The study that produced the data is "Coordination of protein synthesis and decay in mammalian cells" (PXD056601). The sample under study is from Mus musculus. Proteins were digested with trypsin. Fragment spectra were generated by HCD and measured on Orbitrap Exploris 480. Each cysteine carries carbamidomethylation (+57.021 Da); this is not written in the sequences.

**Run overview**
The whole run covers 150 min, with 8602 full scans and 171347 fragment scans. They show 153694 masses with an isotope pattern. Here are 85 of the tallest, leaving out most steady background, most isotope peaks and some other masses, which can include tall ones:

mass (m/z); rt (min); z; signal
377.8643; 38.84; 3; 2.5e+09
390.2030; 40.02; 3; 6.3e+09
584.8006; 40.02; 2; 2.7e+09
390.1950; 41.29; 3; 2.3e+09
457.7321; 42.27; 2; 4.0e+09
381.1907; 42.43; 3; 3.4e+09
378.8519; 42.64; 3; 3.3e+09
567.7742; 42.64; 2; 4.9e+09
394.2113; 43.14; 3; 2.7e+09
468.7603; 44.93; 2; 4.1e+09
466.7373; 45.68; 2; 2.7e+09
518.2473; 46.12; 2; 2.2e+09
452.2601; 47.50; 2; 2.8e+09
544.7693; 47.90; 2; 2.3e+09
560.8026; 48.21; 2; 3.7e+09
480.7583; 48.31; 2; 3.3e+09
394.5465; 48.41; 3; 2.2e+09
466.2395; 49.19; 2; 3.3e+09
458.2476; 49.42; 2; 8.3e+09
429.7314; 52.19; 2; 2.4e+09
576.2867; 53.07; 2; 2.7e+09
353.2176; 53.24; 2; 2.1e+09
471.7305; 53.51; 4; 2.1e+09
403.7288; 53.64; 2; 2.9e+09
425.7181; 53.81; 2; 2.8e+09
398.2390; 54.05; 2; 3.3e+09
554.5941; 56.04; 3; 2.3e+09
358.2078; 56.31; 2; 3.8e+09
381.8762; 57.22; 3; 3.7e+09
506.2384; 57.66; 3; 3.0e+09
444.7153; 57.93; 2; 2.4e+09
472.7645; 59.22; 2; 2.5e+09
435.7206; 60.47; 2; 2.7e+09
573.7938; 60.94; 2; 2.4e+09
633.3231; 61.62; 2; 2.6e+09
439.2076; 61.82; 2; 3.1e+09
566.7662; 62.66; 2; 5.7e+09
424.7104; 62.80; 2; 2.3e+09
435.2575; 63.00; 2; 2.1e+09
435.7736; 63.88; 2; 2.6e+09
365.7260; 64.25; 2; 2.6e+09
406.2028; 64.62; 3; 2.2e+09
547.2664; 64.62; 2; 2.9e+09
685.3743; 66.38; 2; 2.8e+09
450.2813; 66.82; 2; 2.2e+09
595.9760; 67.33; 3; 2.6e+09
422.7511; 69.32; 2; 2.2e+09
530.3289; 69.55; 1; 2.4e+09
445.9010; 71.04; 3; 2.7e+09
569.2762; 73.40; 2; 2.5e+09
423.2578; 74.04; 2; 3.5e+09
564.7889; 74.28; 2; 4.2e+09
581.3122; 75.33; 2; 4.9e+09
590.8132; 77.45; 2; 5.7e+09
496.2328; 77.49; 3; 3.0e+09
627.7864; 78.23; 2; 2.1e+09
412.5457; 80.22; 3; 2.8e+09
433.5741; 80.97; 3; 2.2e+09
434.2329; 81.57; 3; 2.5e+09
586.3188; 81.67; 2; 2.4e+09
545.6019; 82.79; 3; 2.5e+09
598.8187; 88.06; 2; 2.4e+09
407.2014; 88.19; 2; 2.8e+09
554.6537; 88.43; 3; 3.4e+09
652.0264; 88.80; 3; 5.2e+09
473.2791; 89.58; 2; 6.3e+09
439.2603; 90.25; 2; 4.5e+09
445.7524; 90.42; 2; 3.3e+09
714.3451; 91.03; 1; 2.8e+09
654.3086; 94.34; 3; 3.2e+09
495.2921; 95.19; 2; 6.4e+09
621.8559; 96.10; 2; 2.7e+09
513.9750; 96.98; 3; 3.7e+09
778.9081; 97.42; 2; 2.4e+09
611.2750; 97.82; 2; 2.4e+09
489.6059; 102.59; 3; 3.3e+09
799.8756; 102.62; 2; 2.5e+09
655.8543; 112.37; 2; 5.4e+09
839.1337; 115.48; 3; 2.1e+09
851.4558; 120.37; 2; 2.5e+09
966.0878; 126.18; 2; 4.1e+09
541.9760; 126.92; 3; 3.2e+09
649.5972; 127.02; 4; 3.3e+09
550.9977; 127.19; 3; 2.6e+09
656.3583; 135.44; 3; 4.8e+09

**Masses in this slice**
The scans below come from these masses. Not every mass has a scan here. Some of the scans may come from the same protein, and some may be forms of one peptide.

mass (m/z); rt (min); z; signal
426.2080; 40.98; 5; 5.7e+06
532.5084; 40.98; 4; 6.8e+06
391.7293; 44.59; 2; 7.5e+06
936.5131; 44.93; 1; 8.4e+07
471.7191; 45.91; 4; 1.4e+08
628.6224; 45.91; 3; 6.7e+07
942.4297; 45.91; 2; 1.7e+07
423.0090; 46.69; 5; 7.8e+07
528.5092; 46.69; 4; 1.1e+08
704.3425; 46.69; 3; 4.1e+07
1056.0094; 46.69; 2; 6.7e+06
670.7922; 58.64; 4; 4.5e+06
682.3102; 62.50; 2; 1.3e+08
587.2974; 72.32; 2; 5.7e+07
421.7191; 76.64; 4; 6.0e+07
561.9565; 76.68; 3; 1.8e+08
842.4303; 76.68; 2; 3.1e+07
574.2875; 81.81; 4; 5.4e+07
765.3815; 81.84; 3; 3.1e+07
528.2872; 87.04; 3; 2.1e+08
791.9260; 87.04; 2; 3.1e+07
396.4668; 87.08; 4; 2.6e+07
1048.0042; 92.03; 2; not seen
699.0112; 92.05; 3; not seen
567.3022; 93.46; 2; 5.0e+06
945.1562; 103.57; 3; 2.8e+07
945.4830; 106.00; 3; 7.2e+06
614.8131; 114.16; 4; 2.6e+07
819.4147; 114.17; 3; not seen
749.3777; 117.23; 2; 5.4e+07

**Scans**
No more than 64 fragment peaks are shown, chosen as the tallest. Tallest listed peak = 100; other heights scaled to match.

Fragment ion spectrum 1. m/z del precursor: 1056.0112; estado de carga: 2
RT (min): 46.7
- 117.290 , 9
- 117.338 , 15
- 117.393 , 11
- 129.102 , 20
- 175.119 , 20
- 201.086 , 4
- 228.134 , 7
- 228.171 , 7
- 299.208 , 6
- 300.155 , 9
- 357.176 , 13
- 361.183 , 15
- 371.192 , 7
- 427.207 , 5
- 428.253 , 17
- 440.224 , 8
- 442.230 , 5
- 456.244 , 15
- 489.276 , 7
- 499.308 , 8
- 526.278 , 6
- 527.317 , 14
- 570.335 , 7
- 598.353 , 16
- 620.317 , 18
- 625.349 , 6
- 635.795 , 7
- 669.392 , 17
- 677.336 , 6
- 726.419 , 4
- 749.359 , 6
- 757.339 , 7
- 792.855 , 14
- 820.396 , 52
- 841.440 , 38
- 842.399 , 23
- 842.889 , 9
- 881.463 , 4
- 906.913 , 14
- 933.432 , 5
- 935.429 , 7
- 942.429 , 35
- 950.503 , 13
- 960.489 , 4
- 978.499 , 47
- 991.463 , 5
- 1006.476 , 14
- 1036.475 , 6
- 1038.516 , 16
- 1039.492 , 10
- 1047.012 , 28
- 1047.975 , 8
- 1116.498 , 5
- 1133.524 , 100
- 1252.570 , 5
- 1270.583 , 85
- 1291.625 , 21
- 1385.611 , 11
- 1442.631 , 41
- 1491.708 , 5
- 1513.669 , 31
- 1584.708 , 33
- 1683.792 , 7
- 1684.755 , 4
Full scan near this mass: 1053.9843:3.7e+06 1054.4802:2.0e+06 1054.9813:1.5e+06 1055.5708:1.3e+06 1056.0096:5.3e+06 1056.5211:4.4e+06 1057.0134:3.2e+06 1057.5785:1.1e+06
Suggested sequence: VKAEVAAGDHPTDAEMKGER, probability 99%
Marked peaks:
| m/z | ion |
|---|---|
| 175.12 | y1 |
| 361.18 | y3 |
| 489.28 | y4 |
| 620.32 | y5 |
| 749.36 | y6 |
| 820.40 | y7 |
| 935.43 | y8 |
| 1036.48 | y9 |
| 1133.52 | y10 |
| 1270.58 | y11 |
| 635.80 | y11^2 |
| 1385.61 | y12 |
| 1442.63 | y13 |
| 1513.67 | y14 |
| 757.34 | y14^2 |
| 1584.71 | y15 |
| 792.86 | y15^2 |
| 906.91 | y17^2 |
| 942.43 | y18^2 |
| 1006.48 | y19^2 |
| 228.17 | b2 |
| 299.21 | b3 |
| 428.25 | b4 |
| 527.32 | b5 |
| 598.35 | b6 |
| 669.39 | b7 |
| 726.42 | b8 |
| 841.44 | b9 |
| 978.50 | b10 |
| 1291.63 | b13 |
| 1491.71 | b15 |
| 1116.50 | y10-17 |
| 1252.57 | y11-18 |
| 933.43 | y18-18^2 |
| 960.49 | b10-18 |
| 950.50 | a10 |
| 1047.01 | precursor-18^2 |
| 201.09 | int. AE |
| 300.16 | int. AEV |
| 371.19 | int. AEVA |

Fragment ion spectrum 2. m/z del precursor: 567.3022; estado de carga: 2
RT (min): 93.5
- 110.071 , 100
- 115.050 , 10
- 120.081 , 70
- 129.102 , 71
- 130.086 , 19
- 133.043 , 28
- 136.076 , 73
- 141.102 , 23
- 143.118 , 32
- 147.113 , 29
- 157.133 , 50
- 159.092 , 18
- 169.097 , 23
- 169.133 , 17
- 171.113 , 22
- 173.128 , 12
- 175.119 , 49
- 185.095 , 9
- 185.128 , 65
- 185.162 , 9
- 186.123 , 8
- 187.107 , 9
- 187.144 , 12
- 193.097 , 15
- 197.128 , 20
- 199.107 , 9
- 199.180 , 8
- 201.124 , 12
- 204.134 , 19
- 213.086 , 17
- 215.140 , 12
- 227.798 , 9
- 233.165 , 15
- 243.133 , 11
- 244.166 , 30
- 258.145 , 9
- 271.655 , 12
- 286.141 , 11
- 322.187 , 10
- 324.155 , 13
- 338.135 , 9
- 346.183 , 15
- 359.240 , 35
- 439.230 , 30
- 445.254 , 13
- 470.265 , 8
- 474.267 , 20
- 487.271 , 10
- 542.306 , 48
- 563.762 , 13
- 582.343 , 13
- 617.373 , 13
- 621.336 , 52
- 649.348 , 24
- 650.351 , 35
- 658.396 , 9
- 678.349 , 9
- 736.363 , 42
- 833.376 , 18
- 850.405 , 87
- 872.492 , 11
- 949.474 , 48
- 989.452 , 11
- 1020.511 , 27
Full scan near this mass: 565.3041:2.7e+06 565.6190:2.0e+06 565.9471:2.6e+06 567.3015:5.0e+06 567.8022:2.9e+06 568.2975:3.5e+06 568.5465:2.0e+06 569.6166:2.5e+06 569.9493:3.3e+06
Suggested sequence: LAVNDFDLAR, probability 99%
Marked peaks:
| m/z | ion |
|---|---|
| 175.12 | y1 |
| 359.24 | y3 |
| 474.27 | y4 |
| 621.34 | y5 |
| 736.36 | y6 |
| 850.41 | y7 |
| 949.47 | y8 |
| 1020.51 | y9 |
| 185.13 | b2 |
| 833.38 | y7-17 |
| 157.13 | a2 |
| 120.08 | imm. F |

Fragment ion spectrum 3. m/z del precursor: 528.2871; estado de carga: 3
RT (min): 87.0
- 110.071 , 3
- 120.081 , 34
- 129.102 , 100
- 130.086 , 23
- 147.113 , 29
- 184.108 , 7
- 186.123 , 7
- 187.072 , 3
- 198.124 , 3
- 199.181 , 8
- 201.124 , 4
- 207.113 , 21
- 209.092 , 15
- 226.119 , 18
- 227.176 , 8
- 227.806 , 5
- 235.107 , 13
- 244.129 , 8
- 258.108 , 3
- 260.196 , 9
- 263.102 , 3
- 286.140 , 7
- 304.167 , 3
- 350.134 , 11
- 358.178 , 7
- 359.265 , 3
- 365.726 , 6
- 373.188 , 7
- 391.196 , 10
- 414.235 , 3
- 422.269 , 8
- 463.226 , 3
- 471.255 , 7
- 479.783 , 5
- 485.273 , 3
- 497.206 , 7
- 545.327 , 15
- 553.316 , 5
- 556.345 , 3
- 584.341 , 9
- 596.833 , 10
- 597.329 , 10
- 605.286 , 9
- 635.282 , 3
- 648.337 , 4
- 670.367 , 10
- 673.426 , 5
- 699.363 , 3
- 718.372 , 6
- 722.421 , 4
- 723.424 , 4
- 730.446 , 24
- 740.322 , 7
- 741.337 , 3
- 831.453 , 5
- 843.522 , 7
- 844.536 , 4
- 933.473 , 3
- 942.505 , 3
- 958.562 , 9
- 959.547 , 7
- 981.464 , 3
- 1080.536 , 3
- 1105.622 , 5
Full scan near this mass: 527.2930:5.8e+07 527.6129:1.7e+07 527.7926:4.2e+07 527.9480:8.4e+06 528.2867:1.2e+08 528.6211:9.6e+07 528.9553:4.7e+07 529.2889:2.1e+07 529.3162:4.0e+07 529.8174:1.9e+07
Suggested sequence: DKFSFDLGKGEVIK, probability 99%
Marked peaks:
| m/z | ion |
|---|---|
| 147.11 | y1 |
| 260.20 | y2 |
| 359.27 | y3 |
| 545.33 | y5 |
| 673.43 | y6 |
| 730.45 | y7 |
| 365.73 | y7^2 |
| 843.52 | y8 |
| 422.27 | y8^2 |
| 958.56 | y9 |
| 479.78 | y9^2 |
| 1105.62 | y10 |
| 553.32 | y10^2 |
| 596.83 | y11^2 |
| 670.37 | y12^2 |
| 244.13 | b2 |
| 391.20 | b3 |
| 740.32 | b6 |
| 129.10 | y1-18 |
| 130.09 | y1-17 |
| 226.12 | b2-18 |
| 373.19 | b3-18 |
| 186.12 | int. GK |
| 187.07 | int. GE |
| 207.11 | int. FS-28 |
| 235.11 | int. FS |
| 263.10 | int. FD |
| 286.14 | int. DLG |
| 350.13 | int. SFD |
| 414.24 | int. DLGK |
| 497.21 | int. FSFD |
| 120.08 | imm. F |
| 597.33 | y11^2 iso1 |

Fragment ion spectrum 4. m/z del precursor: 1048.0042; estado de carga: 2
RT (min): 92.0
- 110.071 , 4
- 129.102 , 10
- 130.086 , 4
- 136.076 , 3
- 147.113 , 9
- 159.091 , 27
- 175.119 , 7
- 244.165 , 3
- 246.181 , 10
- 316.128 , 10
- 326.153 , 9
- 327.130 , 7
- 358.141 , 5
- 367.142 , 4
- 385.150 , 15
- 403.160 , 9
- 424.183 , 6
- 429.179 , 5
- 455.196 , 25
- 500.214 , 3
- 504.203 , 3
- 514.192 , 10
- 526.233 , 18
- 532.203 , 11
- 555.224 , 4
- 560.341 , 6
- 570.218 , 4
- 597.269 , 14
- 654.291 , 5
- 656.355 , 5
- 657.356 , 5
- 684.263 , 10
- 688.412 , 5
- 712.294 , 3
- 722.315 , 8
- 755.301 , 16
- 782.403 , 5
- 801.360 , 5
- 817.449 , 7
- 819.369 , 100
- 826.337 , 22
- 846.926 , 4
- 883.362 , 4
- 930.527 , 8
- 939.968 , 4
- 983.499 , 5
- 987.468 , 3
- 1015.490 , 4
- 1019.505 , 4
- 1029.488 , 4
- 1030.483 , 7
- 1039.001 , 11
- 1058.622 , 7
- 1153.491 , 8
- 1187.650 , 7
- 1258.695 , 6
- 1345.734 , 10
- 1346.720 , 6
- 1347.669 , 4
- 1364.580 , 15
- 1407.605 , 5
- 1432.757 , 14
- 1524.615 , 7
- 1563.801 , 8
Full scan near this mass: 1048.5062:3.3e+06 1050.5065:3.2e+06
Suggested sequence: ESWEMSSAEKLEQSNIVK, probability 99%
Marked peaks:
| m/z | ion |
|---|---|
| 147.11 | y1 |
| 246.18 | y2 |
| 560.34 | y5 |
| 817.45 | y7 |
| 930.53 | y8 |
| 1058.62 | y9 |
| 1187.65 | y10 |
| 1258.70 | y11 |
| 1345.73 | y12 |
| 1432.76 | y13 |
| 1563.80 | y14 |
| 782.40 | y14^2 |
| 846.93 | y15^2 |
| 939.97 | y16^2 |
| 403.16 | b3 |
| 532.20 | b4 |
| 1407.61 | b12 |
| 129.10 | y1-18 |
| 130.09 | y1-17 |
| 385.15 | b3-18 |
| 514.19 | b4-18 |
| 1039.00 | precursor-18^2 |
| 159.09 | imm. W |

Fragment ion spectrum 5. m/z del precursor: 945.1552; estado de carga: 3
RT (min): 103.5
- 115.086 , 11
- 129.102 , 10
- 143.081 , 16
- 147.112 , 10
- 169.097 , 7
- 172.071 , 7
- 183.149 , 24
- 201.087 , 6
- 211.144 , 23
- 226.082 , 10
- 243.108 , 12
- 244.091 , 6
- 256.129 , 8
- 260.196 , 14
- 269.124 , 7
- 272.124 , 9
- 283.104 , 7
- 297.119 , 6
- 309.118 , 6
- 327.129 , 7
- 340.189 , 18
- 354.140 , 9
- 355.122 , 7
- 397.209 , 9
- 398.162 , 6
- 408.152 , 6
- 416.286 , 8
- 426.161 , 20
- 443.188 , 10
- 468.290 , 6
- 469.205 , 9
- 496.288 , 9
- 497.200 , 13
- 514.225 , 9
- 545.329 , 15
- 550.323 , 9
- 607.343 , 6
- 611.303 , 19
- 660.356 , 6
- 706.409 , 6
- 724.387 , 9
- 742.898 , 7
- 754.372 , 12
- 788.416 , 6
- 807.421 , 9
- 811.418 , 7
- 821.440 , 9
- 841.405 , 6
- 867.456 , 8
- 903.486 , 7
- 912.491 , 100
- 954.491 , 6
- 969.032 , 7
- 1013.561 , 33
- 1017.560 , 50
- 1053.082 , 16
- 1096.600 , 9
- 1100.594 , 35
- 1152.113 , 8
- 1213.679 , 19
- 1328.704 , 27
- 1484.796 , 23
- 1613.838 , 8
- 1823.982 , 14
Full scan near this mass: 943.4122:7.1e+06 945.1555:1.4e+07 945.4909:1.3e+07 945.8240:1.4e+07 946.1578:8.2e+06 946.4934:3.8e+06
Suggested sequence: AAENGAQSAPLPLEGVDISPKQDEGVLK, probability 99%
Marked peaks:
| m/z | ion |
|---|---|
| 147.11 | y1 |
| 260.20 | y2 |
| 416.29 | y4 |
| 545.33 | y5 |
| 660.36 | y6 |
| 788.42 | y7 |
| 1013.56 | y9 |
| 1100.59 | y10 |
| 1213.68 | y11 |
| 607.34 | y11^2 |
| 1328.70 | y12 |
| 1484.80 | y14 |
| 742.90 | y14^2 |
| 1613.84 | y15 |
| 807.42 | y15^2 |
| 1823.98 | y17 |
| 912.49 | y17^2 |
| 969.03 | y18^2 |
| 1017.56 | y19^2 |
| 1053.08 | y20^2 |
| 1096.60 | y21^2 |
| 143.08 | b2 |
| 272.12 | b3 |
| 443.19 | b5 |
| 514.23 | b6 |
| 129.10 | y1-18 |
| 903.49 | y17-18^2 |
| 1152.11 | y22-17^2 |
| 426.16 | b5-17 |
| 497.20 | b6-17 |
| 115.09 | a2 |
| 169.10 | int. AP |
| 172.07 | int. NG |
| 183.15 | int. PL-28 |
| 201.09 | int. AE |
| 211.14 | int. PL |
| 226.08 | int. EN-18 |
| 243.11 | int. NGA |
| 244.09 | int. EN |
| 256.13 | int. SAP |
| 340.19 | int. PLE |
| 397.21 | int. PLEG |
| 550.32 | int. PLPLE |
| 611.30 | int. PLEGVD |

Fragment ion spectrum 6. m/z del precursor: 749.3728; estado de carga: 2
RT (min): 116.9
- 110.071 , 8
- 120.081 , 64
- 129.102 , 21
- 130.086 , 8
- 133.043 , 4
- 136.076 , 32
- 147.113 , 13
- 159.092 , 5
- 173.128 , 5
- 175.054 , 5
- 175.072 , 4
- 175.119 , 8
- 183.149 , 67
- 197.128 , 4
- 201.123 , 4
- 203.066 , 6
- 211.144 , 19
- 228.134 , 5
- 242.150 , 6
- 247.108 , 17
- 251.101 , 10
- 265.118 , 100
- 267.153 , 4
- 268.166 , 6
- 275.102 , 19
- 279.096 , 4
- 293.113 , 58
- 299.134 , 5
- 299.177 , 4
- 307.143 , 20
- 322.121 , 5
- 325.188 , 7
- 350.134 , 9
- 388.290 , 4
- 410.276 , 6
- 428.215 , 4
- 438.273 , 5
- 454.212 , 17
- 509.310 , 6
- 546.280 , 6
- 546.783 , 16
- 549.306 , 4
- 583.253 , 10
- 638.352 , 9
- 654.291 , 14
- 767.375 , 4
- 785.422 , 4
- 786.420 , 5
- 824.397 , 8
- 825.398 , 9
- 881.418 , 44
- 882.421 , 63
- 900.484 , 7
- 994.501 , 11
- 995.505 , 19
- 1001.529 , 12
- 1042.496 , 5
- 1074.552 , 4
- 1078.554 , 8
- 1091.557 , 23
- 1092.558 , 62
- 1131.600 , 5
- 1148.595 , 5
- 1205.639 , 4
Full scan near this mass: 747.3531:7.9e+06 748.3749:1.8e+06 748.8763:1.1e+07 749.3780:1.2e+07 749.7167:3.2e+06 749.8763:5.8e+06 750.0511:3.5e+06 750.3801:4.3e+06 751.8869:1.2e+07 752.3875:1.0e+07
Suggested sequence: EYLPIGGLAEFCK picked at isotope +1, probability 90%
Marked peaks:
| m/z | ion |
|---|---|
| 147.11 | y1 |
| 307.14 | y2 |
| 454.21 | y3 |
| 583.25 | y4 |
| 654.29 | y5 |
| 767.38 | y6 |
| 824.40 | y7 |
| 881.42 | y8 |
| 994.50 | y9 |
| 1091.56 | y10 |
| 546.28 | y10^2 |
| 293.11 | b2 |
| 129.10 | y1-18 |
| 130.09 | y1-17 |
| 275.10 | b2-18 |
| 265.12 | a2 |
| 183.15 | int. LP-28 |
| 211.14 | int. LP |
| 228.13 | int. IGG |
| 242.15 | int. GLA |
| 268.17 | int. PIG |
| 325.19 | int. PIGG |
| 438.27 | int. PIGGL |
| 509.31 | int. PIGGLA |
| 120.08 | imm. F |
| 133.04 | imm. C(cam) |
| 136.08 | imm. Y |
| 546.78 | y10^2 iso1 |
| 825.40 | y7 iso1 |
| 882.42 | y8 iso1 |
| 995.51 | y9 iso1 |
| 1092.56 | y10 iso1 |
Probable co-eluting peptide: SDFFTSFYDKLK, charge 2, m/z 749.37; its peaks: b2 203.07, b3 350.13, y3 388.29, y7 900.48, y8 1001.53, y9 1148.60

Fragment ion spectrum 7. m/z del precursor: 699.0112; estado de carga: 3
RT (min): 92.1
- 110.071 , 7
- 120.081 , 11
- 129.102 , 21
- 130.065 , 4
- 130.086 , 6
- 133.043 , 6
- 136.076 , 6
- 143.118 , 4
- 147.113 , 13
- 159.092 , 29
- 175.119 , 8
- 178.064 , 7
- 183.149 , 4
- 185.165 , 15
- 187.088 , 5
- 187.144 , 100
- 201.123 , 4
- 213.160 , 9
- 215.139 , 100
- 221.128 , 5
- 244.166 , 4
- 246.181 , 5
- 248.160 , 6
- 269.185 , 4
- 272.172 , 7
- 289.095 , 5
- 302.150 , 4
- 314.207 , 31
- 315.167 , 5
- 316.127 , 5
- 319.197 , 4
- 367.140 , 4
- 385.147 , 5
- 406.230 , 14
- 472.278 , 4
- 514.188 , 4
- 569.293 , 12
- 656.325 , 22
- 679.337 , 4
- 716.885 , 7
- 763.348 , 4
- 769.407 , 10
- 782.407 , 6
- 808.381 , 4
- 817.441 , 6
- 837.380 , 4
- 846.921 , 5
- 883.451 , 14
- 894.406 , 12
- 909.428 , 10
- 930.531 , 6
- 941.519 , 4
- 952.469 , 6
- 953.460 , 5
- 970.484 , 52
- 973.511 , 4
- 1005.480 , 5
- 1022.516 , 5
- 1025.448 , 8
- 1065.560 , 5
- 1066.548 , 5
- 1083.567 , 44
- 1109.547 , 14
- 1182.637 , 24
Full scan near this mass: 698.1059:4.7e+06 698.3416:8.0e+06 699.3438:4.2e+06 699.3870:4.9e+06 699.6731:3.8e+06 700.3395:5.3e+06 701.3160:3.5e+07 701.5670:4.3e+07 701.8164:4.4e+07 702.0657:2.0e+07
The same neutral mass as scan 4, in a different charge state and at about the same time. Shared peaks include scan 4's y1, y2, y7, y8, y14^2 and y15^2.
Suggested sequence: ESWEMSSAEKLEQSNIVK, probability 90%
Marked peaks:
| m/z | ion |
|---|---|
| 147.11 | y1 |
| 246.18 | y2 |
| 817.44 | y7 |
| 930.53 | y8 |
| 716.89 | y13^2 |
| 782.41 | y14^2 |
| 846.92 | y15^2 |
| 129.10 | y1-18 |
| 130.09 | y1-17 |
| 385.15 | b3-18 |
| 514.19 | b4-18 |
| 159.09 | imm. W |
Probable co-eluting peptide: CQSLTEDLEFR, charge 2, m/z 699.31; its peaks: y1 175.12, b2 289.10, y5 679.34, y6 808.38, y7 909.43, y8 1022.52, y9 1109.55

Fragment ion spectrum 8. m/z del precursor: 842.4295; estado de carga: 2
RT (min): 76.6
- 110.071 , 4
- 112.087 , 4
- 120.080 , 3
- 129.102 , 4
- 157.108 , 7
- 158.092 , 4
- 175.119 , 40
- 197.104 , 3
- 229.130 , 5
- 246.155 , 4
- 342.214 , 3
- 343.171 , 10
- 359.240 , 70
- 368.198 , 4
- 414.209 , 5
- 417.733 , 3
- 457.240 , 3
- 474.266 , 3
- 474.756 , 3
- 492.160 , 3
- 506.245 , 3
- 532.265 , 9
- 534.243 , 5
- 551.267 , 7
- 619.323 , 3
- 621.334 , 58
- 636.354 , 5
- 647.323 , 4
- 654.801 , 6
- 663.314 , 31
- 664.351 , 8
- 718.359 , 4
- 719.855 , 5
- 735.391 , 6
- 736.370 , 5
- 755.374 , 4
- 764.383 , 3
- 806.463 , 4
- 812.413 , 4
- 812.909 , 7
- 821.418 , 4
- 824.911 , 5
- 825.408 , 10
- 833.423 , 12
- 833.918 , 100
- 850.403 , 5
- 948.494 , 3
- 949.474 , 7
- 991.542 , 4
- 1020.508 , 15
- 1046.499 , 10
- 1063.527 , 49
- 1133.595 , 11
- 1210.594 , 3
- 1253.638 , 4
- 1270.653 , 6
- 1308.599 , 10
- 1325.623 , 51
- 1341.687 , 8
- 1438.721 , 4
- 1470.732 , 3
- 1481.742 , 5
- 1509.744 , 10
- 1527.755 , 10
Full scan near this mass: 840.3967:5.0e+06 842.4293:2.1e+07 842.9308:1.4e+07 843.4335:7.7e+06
Against scan 2, the neutral mass is about 550.25 Da heavier. Shared peaks include scan 2's y1, y3, y4, y5, y7, y8 and y9. Shifted by that mass: scan 2's b2 to 735.39 (b7 here).
Suggested sequence: RGEAHLAVNDFDLAR, probability 99%
Marked peaks:
| m/z | ion |
|---|---|
| 175.12 | y1 |
| 246.16 | y2 |
| 359.24 | y3 |
| 474.27 | y4 |
| 621.33 | y5 |
| 850.40 | y7 |
| 949.47 | y8 |
| 1020.51 | y9 |
| 1133.60 | y10 |
| 1270.65 | y11 |
| 1341.69 | y12 |
| 1470.73 | y13 |
| 1527.76 | y14 |
| 764.38 | y14^2 |
| 343.17 | b3 |
| 414.21 | b4 |
| 551.27 | b5 |
| 664.35 | b6 |
| 735.39 | b7 |
| 368.20 | b7^2 |
| 417.73 | b8^2 |
| 948.49 | b9 |
| 474.76 | b9^2 |
| 1063.53 | b10 |
| 532.27 | b10^2 |
| 1210.59 | b11 |
| 1325.62 | b12 |
| 663.31 | b12^2 |
| 719.86 | b13^2 |
| 1509.74 | b14 |
| 755.37 | b14^2 |
| 157.11 | y1-18 |
| 158.09 | y1-17 |
| 229.13 | y2-17 |
| 342.21 | y3-17 |
| 457.24 | y4-17 |
| 1253.64 | y11-17 |
| 197.10 | b2-17 |
| 534.24 | b5-17 |
| 647.32 | b6-17 |
| 718.36 | b7-17 |
| 1046.50 | b10-17 |
| 1308.60 | b12-17 |
| 654.80 | b12-17^2 |
| 636.35 | a6 |
| 1481.74 | a14 |
| 833.42 | precursor-18^2 |
| 833.92 | precursor-17^2 |
| 110.07 | imm. H |
| 112.09 | imm. R-17 |
| 120.08 | imm. F |

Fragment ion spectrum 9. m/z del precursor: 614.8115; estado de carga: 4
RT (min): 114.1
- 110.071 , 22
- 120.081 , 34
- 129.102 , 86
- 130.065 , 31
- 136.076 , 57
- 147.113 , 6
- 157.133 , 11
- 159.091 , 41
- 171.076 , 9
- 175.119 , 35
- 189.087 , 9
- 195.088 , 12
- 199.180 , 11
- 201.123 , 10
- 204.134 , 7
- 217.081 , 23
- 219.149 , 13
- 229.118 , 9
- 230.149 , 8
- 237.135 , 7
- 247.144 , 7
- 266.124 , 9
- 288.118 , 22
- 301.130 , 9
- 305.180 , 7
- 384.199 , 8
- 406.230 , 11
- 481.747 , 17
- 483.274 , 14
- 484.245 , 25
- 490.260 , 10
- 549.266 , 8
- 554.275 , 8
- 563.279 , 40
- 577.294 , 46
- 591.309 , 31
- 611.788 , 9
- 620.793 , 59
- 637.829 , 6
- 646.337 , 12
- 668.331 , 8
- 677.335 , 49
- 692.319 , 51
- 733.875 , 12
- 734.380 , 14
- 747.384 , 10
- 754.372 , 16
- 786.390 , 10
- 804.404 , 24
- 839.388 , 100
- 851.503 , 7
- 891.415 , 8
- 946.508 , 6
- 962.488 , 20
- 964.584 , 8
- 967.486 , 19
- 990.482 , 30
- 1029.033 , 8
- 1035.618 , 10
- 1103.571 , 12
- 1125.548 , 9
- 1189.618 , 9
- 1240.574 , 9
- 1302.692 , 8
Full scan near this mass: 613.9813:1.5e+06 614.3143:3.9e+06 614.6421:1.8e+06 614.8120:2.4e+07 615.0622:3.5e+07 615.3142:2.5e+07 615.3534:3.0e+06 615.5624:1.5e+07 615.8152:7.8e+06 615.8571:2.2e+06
Suggested sequence: VFVHYTGWLLDGTKFDSSLDR, probability 99%
Marked peaks:
| m/z | ion |
|---|---|
| 175.12 | y1 |
| 490.26 | y4 |
| 577.29 | y5 |
| 692.32 | y6 |
| 839.39 | y7 |
| 967.49 | y8 |
| 484.25 | y8^2 |
| 1125.55 | y10 |
| 563.28 | y10^2 |
| 1240.57 | y11 |
| 620.79 | y11^2 |
| 677.34 | y12^2 |
| 733.88 | y13^2 |
| 786.39 | y20^3 |
| 247.14 | b2 |
| 483.27 | b4 |
| 646.34 | b5 |
| 747.38 | b6 |
| 804.40 | b7 |
| 990.48 | b8 |
| 1103.57 | b9 |
| 554.28 | y10-18^2 |
| 611.79 | y11-18^2 |
| 668.33 | y12-18^2 |
| 219.15 | a2 |
| 962.49 | a8 |
| 201.12 | int. SL |
| 229.12 | int. LD |
| 230.15 | int. TK |
| 237.14 | int. VH |
| 301.13 | int. HY |
| 384.20 | int. FVH |
| 110.07 | imm. H |
| 120.08 | imm. F |
| 136.08 | imm. Y |
| 159.09 | imm. W |
| 734.38 | y13^2 iso1 |

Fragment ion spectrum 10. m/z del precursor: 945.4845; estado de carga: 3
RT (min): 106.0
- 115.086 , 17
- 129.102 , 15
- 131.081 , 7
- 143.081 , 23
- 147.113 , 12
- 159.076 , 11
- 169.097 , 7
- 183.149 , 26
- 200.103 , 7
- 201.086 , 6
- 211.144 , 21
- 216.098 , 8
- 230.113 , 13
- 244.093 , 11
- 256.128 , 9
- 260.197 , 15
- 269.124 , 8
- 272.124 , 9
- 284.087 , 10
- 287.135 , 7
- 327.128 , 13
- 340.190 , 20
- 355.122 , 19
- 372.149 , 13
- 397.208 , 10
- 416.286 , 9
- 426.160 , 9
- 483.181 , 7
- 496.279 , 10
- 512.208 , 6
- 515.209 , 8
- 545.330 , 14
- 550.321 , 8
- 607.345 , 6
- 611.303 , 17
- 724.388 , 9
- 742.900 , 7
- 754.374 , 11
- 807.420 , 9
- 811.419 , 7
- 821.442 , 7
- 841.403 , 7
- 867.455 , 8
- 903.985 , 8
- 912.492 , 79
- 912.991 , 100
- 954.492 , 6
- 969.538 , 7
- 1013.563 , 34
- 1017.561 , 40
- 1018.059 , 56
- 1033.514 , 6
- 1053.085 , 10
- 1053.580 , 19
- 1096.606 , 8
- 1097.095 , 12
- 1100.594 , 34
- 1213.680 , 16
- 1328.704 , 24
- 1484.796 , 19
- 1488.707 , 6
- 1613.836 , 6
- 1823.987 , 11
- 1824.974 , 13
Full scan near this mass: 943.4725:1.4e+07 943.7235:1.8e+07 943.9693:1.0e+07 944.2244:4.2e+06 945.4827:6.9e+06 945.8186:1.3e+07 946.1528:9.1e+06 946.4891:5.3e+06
Relative to scan 5, this peptide measures about 0.99 Da heavier. Shared peaks include that scan's y14, y14^2, y15, y15^2, y17, y17^2, y19^2 and y20^2. Moved by the same mass: scan 5's b6 to 515.21.
Suggested sequence: AAEN(deam)GAQSAPLPLEGVDISPKQDEGVLK, probability 95%
Marked peaks:
| m/z | ion |
|---|---|
| 147.11 | y1 |
| 260.20 | y2 |
| 416.29 | y4 |
| 545.33 | y5 |
| 1013.56 | y9 |
| 1100.59 | y10 |
| 1213.68 | y11 |
| 607.35 | y11^2 |
| 1328.70 | y12 |
| 1484.80 | y14 |
| 742.90 | y14^2 |
| 1613.84 | y15 |
| 807.42 | y15^2 |
| 1823.99 | y17 |
| 912.49 | y17^2 |
| 1017.56 | y19^2 |
| 1053.09 | y20^2 |
| 143.08 | b2 |
| 272.12 | b3 |
| 515.21 | b6 |
| 129.10 | y1-18 |
| 903.99 | y17-17^2 |
| 426.16 | b5-18 |
| 115.09 | a2 |
| 131.08 | int. SA-28 |
| 159.08 | int. SA |
| 169.10 | int. AP |
| 183.15 | int. PL-28 |
| 200.10 | int. AQ |
| 201.09 | int. AE |
| 211.14 | int. PL |
| 216.10 | int. QS |
| 244.09 | int. QD |
| 256.13 | int. SAP |
| 269.12 | int. AQS-18 |
| 287.14 | int. AQS |
| 340.19 | int. PLE |
| 372.15 | int. N(deam)GAQ |
| 397.21 | int. PLEG |
| 496.28 | int. PLEGV |
| 550.32 | int. PLPLE |
| 611.30 | int. PLEGVD |
| 912.99 | y17^2 iso1 |
| 1018.06 | y19^2 iso1 |
| 1053.58 | y20^2 iso1 |

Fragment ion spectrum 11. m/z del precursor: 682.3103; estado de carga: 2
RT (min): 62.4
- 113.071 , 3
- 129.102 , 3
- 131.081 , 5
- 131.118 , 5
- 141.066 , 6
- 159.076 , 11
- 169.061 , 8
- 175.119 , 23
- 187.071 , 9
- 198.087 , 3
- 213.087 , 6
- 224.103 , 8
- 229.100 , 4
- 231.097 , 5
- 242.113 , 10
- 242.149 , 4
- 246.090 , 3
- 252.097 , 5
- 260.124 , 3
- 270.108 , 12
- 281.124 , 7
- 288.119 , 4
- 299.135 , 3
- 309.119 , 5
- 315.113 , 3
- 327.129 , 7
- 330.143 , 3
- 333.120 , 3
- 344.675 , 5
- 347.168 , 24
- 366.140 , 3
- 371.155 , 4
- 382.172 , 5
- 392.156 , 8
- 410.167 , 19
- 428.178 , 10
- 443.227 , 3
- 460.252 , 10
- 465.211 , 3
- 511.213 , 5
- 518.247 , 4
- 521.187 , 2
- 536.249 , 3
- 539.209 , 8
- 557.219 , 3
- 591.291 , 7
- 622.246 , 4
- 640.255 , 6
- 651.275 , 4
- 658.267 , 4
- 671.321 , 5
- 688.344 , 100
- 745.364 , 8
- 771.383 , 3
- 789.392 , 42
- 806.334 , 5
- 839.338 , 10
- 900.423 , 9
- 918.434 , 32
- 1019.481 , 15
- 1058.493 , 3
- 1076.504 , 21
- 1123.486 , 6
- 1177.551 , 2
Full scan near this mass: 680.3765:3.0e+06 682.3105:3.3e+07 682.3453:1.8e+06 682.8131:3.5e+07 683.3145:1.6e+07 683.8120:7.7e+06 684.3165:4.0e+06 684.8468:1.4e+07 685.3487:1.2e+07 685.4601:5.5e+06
Suggested sequence: EGTGTETPMIGDR, probability 99%
Marked peaks:
| m/z | ion |
|---|---|
| 175.12 | y1 |
| 347.17 | y3 |
| 460.25 | y4 |
| 591.29 | y5 |
| 688.34 | y6 |
| 344.68 | y6^2 |
| 789.39 | y7 |
| 918.43 | y8 |
| 1019.48 | y9 |
| 1076.50 | y10 |
| 1177.55 | y11 |
| 187.07 | b2 |
| 288.12 | b3 |
| 330.14 | y3-17 |
| 443.23 | y4-17 |
| 671.32 | y6-17 |
| 771.38 | y7-18 |
| 900.42 | y8-18 |
| 1058.49 | y10-18 |
| 169.06 | b2-18 |
| 270.11 | b3-18 |
| 327.13 | b4-18 |
| 428.18 | b5-18 |
| 557.22 | b6-18 |
| 658.27 | b7-18 |
| 159.08 | a2 |
| 260.12 | a3 |
| 213.09 | int. TE-18 |
| 229.10 | int. PM |
| 231.10 | int. TE |
Probable co-eluting peptide: LQGNIGMDACASK, charge 2, m/z 682.82; its peaks: b2 242.15, y4 465.21, y5 536.25, y6 651.28, y8 839.34, y11 1123.49

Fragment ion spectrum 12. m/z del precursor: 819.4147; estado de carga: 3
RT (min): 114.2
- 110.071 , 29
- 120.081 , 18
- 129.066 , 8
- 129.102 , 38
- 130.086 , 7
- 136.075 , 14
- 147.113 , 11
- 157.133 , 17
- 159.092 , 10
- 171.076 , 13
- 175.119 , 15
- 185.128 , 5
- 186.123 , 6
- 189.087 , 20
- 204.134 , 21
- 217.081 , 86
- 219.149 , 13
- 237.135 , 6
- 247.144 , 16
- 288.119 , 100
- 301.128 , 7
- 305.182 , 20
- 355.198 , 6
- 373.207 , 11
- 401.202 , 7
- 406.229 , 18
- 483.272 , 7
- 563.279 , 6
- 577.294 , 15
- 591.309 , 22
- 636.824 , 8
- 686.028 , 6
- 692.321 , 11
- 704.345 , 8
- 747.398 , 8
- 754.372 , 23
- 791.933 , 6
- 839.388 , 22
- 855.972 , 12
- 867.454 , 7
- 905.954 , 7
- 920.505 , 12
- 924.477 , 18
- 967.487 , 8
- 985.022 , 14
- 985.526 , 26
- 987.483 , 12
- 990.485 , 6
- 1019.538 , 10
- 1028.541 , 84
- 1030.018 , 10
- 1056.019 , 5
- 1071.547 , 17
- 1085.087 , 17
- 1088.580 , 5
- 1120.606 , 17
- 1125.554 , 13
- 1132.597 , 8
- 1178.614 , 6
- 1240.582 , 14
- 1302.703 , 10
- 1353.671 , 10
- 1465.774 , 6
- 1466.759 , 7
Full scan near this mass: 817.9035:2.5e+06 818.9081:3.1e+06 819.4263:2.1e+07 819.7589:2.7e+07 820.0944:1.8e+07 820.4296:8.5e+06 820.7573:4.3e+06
The same neutral mass as scan 9, in a different charge state and at about the same time. The peaks in common include scan 9's y1, y5, y6, y7, y8, y10, y10^2 and y11.
Suggested sequence: VFVHYTGWLLDGTKFDSSLDR, probability 99%
Marked peaks:
| m/z | ion |
|---|---|
| 175.12 | y1 |
| 577.29 | y5 |
| 692.32 | y6 |
| 839.39 | y7 |
| 967.49 | y8 |
| 1125.55 | y10 |
| 563.28 | y10^2 |
| 1240.58 | y11 |
| 1353.67 | y12 |
| 1466.76 | y13 |
| 905.95 | y16^2 |
| 987.48 | y17^2 |
| 1056.02 | y18^2 |
| 704.35 | y18^3 |
| 247.14 | b2 |
| 483.27 | b4 |
| 990.49 | b8 |
| 219.15 | a2 |
| 110.07 | imm. H |
| 120.08 | imm. F |
| 136.08 | imm. Y |
| 159.09 | imm. W |

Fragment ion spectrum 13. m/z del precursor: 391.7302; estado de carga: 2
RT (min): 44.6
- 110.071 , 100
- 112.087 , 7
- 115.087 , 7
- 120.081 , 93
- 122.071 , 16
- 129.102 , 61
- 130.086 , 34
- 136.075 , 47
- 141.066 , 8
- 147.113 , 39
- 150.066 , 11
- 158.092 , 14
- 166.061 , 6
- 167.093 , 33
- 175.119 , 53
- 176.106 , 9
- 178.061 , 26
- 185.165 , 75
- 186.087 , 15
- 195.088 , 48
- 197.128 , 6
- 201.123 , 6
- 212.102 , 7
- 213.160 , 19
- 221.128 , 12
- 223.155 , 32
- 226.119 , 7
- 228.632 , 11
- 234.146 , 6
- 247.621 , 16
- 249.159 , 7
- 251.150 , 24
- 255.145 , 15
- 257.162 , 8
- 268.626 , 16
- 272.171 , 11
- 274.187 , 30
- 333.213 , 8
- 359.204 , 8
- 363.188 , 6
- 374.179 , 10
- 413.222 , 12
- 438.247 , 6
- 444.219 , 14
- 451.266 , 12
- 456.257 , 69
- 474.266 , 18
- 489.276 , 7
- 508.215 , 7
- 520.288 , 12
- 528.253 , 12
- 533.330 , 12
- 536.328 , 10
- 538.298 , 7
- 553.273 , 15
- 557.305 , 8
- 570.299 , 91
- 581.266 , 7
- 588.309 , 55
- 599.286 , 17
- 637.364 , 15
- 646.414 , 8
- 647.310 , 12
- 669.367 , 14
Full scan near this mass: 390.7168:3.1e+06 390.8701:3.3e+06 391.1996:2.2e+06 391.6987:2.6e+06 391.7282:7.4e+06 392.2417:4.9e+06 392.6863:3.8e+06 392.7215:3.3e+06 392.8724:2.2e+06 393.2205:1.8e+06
Suggested sequence: LVNPSPR, probability 99%
Marked peaks:
| m/z | ion |
|---|---|
| 175.12 | y1 |
| 272.17 | y2 |
| 359.20 | y3 |
| 456.26 | y4 |
| 228.63 | y4^2 |
| 570.30 | y5 |
| 669.37 | y6 |
| 213.16 | b2 |
| 158.09 | y1-17 |
| 255.15 | y2-17 |
| 438.25 | y4-18 |
| 553.27 | y5-17 |
| 185.17 | a2 |
| 112.09 | imm. R-17 |

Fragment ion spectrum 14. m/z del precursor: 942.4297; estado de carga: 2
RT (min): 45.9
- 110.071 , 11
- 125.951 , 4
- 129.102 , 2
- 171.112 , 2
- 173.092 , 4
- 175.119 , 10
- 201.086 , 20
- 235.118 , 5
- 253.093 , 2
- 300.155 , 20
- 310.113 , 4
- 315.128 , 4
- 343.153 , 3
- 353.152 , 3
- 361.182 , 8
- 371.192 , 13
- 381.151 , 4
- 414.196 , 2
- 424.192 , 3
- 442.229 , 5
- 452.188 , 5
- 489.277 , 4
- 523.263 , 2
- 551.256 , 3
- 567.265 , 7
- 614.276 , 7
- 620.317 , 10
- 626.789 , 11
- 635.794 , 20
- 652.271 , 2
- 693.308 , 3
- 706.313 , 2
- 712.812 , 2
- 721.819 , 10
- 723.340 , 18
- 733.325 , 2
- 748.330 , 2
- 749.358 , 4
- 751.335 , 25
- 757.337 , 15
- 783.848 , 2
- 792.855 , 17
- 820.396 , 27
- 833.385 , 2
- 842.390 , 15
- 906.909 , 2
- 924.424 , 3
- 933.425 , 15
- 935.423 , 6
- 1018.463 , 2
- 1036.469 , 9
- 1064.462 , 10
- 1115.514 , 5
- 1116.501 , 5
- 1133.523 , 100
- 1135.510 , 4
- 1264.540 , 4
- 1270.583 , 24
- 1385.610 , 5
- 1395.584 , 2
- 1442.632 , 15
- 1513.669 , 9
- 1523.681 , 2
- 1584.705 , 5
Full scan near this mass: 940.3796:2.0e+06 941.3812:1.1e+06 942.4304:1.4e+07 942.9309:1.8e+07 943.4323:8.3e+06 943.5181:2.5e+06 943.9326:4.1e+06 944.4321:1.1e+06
Relative to scan 1, this peptide measures about 227.16 Da lighter. Shared peaks include that scan's y11^2, y12, y13, y14, y14^2, y15, y15^2 and y17^2. Shifted by that mass: scan 1's b4 to 201.09 (b2 here), b5 to 300.16 (b3 here), b6 to 371.19 (b4 here), b7 to 442.23 (b5 here), b9 to 614.28 (b7 here).
Suggested sequence: AEVAAGDHPTDAEMKGER, probability 99%
Marked peaks:
| m/z | ion |
|---|---|
| 175.12 | y1 |
| 361.18 | y3 |
| 489.28 | y4 |
| 620.32 | y5 |
| 749.36 | y6 |
| 820.40 | y7 |
| 935.42 | y8 |
| 1036.47 | y9 |
| 1133.52 | y10 |
| 567.27 | y10^2 |
| 1270.58 | y11 |
| 635.79 | y11^2 |
| 1385.61 | y12 |
| 693.31 | y12^2 |
| 1442.63 | y13 |
| 721.82 | y13^2 |
| 1513.67 | y14 |
| 757.34 | y14^2 |
| 1584.71 | y15 |
| 792.86 | y15^2 |
| 842.39 | y16^2 |
| 906.91 | y17^2 |
| 201.09 | b2 |
| 300.16 | b3 |
| 371.19 | b4 |
| 442.23 | b5 |
| 614.28 | b7 |
| 751.34 | b8 |
| 1064.46 | b11 |
| 1264.54 | b13 |
| 1395.58 | b14 |
| 1523.68 | b15 |
| 1018.46 | y9-18 |
| 1115.51 | y10-18 |
| 1116.50 | y10-17 |
| 626.79 | y11-18^2 |
| 712.81 | y13-18^2 |
| 748.33 | y14-18^2 |
| 783.85 | y15-18^2 |
| 833.39 | y16-18^2 |
| 733.33 | b8-18 |
| 173.09 | a2 |
| 723.34 | a8 |
| 933.43 | precursor-18^2 |
| 171.11 | int. VA |
| 235.12 | int. HP |
| 253.09 | int. DH |
| 310.11 | int. GDH |
| 315.13 | int. AAGD |
| 381.15 | int. AGDH |
| 110.07 | imm. H |

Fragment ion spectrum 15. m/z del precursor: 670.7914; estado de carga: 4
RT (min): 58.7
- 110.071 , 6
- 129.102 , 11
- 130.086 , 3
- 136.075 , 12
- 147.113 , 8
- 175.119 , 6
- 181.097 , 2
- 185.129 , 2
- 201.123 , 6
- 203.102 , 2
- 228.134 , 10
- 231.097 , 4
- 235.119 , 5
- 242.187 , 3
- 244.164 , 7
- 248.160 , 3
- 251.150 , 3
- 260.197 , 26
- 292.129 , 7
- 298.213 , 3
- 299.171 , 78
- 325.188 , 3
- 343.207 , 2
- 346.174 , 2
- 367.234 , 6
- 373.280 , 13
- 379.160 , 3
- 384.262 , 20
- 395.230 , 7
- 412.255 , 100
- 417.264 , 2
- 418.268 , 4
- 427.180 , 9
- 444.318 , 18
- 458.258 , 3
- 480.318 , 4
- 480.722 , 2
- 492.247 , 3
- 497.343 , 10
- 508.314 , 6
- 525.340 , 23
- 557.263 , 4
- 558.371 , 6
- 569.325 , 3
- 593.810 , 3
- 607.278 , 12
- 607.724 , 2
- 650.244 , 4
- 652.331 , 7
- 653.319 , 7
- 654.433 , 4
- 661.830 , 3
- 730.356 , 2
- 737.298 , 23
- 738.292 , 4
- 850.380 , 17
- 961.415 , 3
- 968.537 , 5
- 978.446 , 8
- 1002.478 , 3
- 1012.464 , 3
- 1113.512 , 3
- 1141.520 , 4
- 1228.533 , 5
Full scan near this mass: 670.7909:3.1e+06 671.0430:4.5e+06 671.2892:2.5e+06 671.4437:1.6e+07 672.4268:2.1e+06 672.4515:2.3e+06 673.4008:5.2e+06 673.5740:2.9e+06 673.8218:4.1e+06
Suggested sequence: TEEDETSEDANCLALSGHDKTETK, probability 90%
Marked peaks:
| m/z | ion |
|---|---|
| 147.11 | y1 |
| 248.16 | y2 |
| 1002.48 | y9 |
| 593.81 | y11^2 |
| 730.36 | y13^2 |
| 231.10 | b2 |
| 129.10 | y1-18 |
| 130.09 | y1-17 |
| 203.10 | a2 |
| 110.07 | imm. H |

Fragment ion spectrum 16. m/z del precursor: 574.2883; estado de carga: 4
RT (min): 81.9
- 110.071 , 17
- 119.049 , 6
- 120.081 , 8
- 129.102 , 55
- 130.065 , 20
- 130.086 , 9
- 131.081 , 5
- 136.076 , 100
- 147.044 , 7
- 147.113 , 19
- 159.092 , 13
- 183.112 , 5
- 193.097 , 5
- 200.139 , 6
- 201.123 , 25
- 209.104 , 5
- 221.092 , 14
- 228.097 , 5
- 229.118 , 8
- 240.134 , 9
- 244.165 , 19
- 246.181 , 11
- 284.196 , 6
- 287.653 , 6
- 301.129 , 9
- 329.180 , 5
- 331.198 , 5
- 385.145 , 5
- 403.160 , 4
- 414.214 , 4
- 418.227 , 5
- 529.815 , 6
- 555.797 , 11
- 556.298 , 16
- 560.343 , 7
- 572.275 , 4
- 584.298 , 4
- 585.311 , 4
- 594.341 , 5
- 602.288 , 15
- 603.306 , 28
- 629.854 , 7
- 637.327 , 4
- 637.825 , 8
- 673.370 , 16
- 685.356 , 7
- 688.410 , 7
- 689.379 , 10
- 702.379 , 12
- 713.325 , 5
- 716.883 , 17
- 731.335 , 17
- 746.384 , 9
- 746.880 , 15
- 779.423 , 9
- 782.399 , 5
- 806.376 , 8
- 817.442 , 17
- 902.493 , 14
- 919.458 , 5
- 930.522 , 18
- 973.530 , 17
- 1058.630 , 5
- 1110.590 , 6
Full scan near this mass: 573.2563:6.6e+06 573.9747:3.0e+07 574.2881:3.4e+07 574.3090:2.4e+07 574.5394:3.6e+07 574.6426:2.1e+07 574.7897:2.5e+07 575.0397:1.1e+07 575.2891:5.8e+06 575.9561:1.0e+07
Compared with scan 7, the neutral mass is about 199.11 Da heavier. The peaks in common include scan 7's y1, y2, y7, y8, y13^2 and y14^2.
Suggested sequence: AKESWEMSSAEKLEQSNIVK, probability 99%
Marked peaks:
| m/z | ion |
|---|---|
| 147.11 | y1 |
| 246.18 | y2 |
| 560.34 | y5 |
| 688.41 | y6 |
| 817.44 | y7 |
| 930.52 | y8 |
| 1058.63 | y9 |
| 529.82 | y9^2 |
| 594.34 | y10^2 |
| 629.85 | y11^2 |
| 673.37 | y12^2 |
| 716.88 | y13^2 |
| 782.40 | y14^2 |
| 200.14 | b2 |
| 329.18 | b3 |
| 602.29 | b5 |
| 731.34 | b6 |
| 129.10 | y1-18 |
| 130.09 | y1-17 |
| 183.11 | b2-17 |
| 713.33 | b6-18 |
| 403.16 | int. ESW |
| 159.09 | imm. W |
Probable co-eluting peptide: YGLIYHASLVGQSSPK, charge 3, m/z 573.97; its peaks: b2 221.09, y2 244.17, y3 331.20, y4 418.23, y6 603.31, y7 702.38, y9 902.49, y10 973.53, y11 1110.59

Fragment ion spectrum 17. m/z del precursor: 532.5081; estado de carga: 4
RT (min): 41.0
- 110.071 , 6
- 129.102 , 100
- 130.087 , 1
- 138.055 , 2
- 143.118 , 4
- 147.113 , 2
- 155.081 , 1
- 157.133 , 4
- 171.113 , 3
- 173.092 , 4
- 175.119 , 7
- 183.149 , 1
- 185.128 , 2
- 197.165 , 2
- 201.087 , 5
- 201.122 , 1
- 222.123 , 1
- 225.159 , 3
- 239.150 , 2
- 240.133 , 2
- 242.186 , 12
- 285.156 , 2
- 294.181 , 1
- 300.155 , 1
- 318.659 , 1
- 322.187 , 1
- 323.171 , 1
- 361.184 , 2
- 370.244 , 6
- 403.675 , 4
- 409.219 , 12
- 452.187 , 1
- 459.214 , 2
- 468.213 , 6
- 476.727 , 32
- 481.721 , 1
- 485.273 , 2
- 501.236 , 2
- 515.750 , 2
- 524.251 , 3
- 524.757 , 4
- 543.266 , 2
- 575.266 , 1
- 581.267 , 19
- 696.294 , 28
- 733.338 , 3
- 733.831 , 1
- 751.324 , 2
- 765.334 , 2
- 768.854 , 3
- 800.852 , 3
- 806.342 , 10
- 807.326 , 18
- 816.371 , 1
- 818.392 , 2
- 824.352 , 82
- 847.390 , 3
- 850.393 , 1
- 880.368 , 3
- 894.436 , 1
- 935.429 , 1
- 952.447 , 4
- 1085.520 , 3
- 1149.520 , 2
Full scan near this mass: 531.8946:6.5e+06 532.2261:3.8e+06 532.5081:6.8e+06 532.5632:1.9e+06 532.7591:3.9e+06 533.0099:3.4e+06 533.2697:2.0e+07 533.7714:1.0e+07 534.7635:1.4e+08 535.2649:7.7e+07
Against scan 1, this peptide measures about 16.00 Da heavier. Recurring here: that scan's y1 and y3. Shifted by that mass, divided by the ion's charge: that scan's y10 to 1149.52, y14^2 to 765.33, y15^2 to 800.85.
Suggested sequence: VKAEVAAGDHPTDAEM(ox)KGER, probability 90%
Marked peaks:
| m/z | ion |
|---|---|
| 175.12 | y1 |
| 361.18 | y3 |
| 318.66 | y5^2 |
| 1149.52 | y10 |
| 575.27 | y10^2 |
| 765.33 | y14^2 |
| 800.85 | y15^2 |
| 850.39 | y16^2 |
| 818.39 | y7-18 |
| 1085.52 | y10-64 |
| 543.27 | y10-64^2 |
| 733.34 | y14-64^2 |
| 768.85 | y15-64^2 |
| 110.07 | imm. H |

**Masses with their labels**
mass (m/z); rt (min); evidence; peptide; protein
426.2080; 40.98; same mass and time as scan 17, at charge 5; VKAEVAAGDHPTDAEM(ox)KGER; Fkbp4
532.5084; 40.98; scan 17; VKAEVAAGDHPTDAEM(ox)KGER; Fkbp4
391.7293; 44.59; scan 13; LVNPSPR; Papola
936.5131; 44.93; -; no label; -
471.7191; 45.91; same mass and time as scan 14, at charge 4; AEVAAGDHPTDAEMKGER; Fkbp4
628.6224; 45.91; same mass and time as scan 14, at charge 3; AEVAAGDHPTDAEMKGER; Fkbp4
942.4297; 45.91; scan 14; AEVAAGDHPTDAEMKGER; Fkbp4
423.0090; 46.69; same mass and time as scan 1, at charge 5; VKAEVAAGDHPTDAEMKGER; Fkbp4
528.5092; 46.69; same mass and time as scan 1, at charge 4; VKAEVAAGDHPTDAEMKGER; Fkbp4
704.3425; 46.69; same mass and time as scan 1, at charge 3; VKAEVAAGDHPTDAEMKGER; Fkbp4
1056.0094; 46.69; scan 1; VKAEVAAGDHPTDAEMKGER; Fkbp4
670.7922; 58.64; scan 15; TEEDETSEDANCLALSGHDKTETK; Papola
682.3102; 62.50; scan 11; EGTGTETPMIGDR; Fkbp4
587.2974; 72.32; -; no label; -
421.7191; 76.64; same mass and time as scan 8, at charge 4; RGEAHLAVNDFDLAR; Fkbp4
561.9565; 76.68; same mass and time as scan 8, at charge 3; RGEAHLAVNDFDLAR; Fkbp4
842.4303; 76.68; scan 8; RGEAHLAVNDFDLAR; Fkbp4
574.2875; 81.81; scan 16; AKESWEMSSAEKLEQSNIVK; Fkbp4
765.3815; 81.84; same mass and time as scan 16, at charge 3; AKESWEMSSAEKLEQSNIVK; Fkbp4
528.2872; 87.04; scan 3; DKFSFDLGKGEVIK; Fkbp4
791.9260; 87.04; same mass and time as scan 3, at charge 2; DKFSFDLGKGEVIK; Fkbp4
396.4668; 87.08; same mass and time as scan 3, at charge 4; DKFSFDLGKGEVIK; Fkbp4
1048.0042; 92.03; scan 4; ESWEMSSAEKLEQSNIVK; Fkbp4
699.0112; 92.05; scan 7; ESWEMSSAEKLEQSNIVK; Fkbp4
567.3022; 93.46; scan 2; LAVNDFDLAR; Fkbp4
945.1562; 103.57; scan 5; AAENGAQSAPLPLEGVDISPKQDEGVLK; Fkbp4
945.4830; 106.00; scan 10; AAEN(deam)GAQSAPLPLEGVDISPKQDEGVLK; Fkbp4
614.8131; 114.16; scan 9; VFVHYTGWLLDGTKFDSSLDR; Fkbp4
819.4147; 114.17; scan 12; VFVHYTGWLLDGTKFDSSLDR; Fkbp4
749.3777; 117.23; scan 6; EYLPIGGLAEFCK picked at isotope +1; -

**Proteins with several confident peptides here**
- Scans 1, 2, 3, 4, 5, 7, 8, 9, 10, 11, 12, 14, 16 and 17: 10 peptides of Peptidyl-prolyl cis-trans isomerase FKBP4 (Fkbp4, P30416). These scans cover residues 8-35, 40-73, 75-88, 255-274, 359-373 and 425-444 of its 458 residues.
- Scans 13 and 15: 2 peptides of Poly(A) polymerase alpha (Papola, Q61183). These scans cover residues 621-627 and 660-683 of its 739 residues.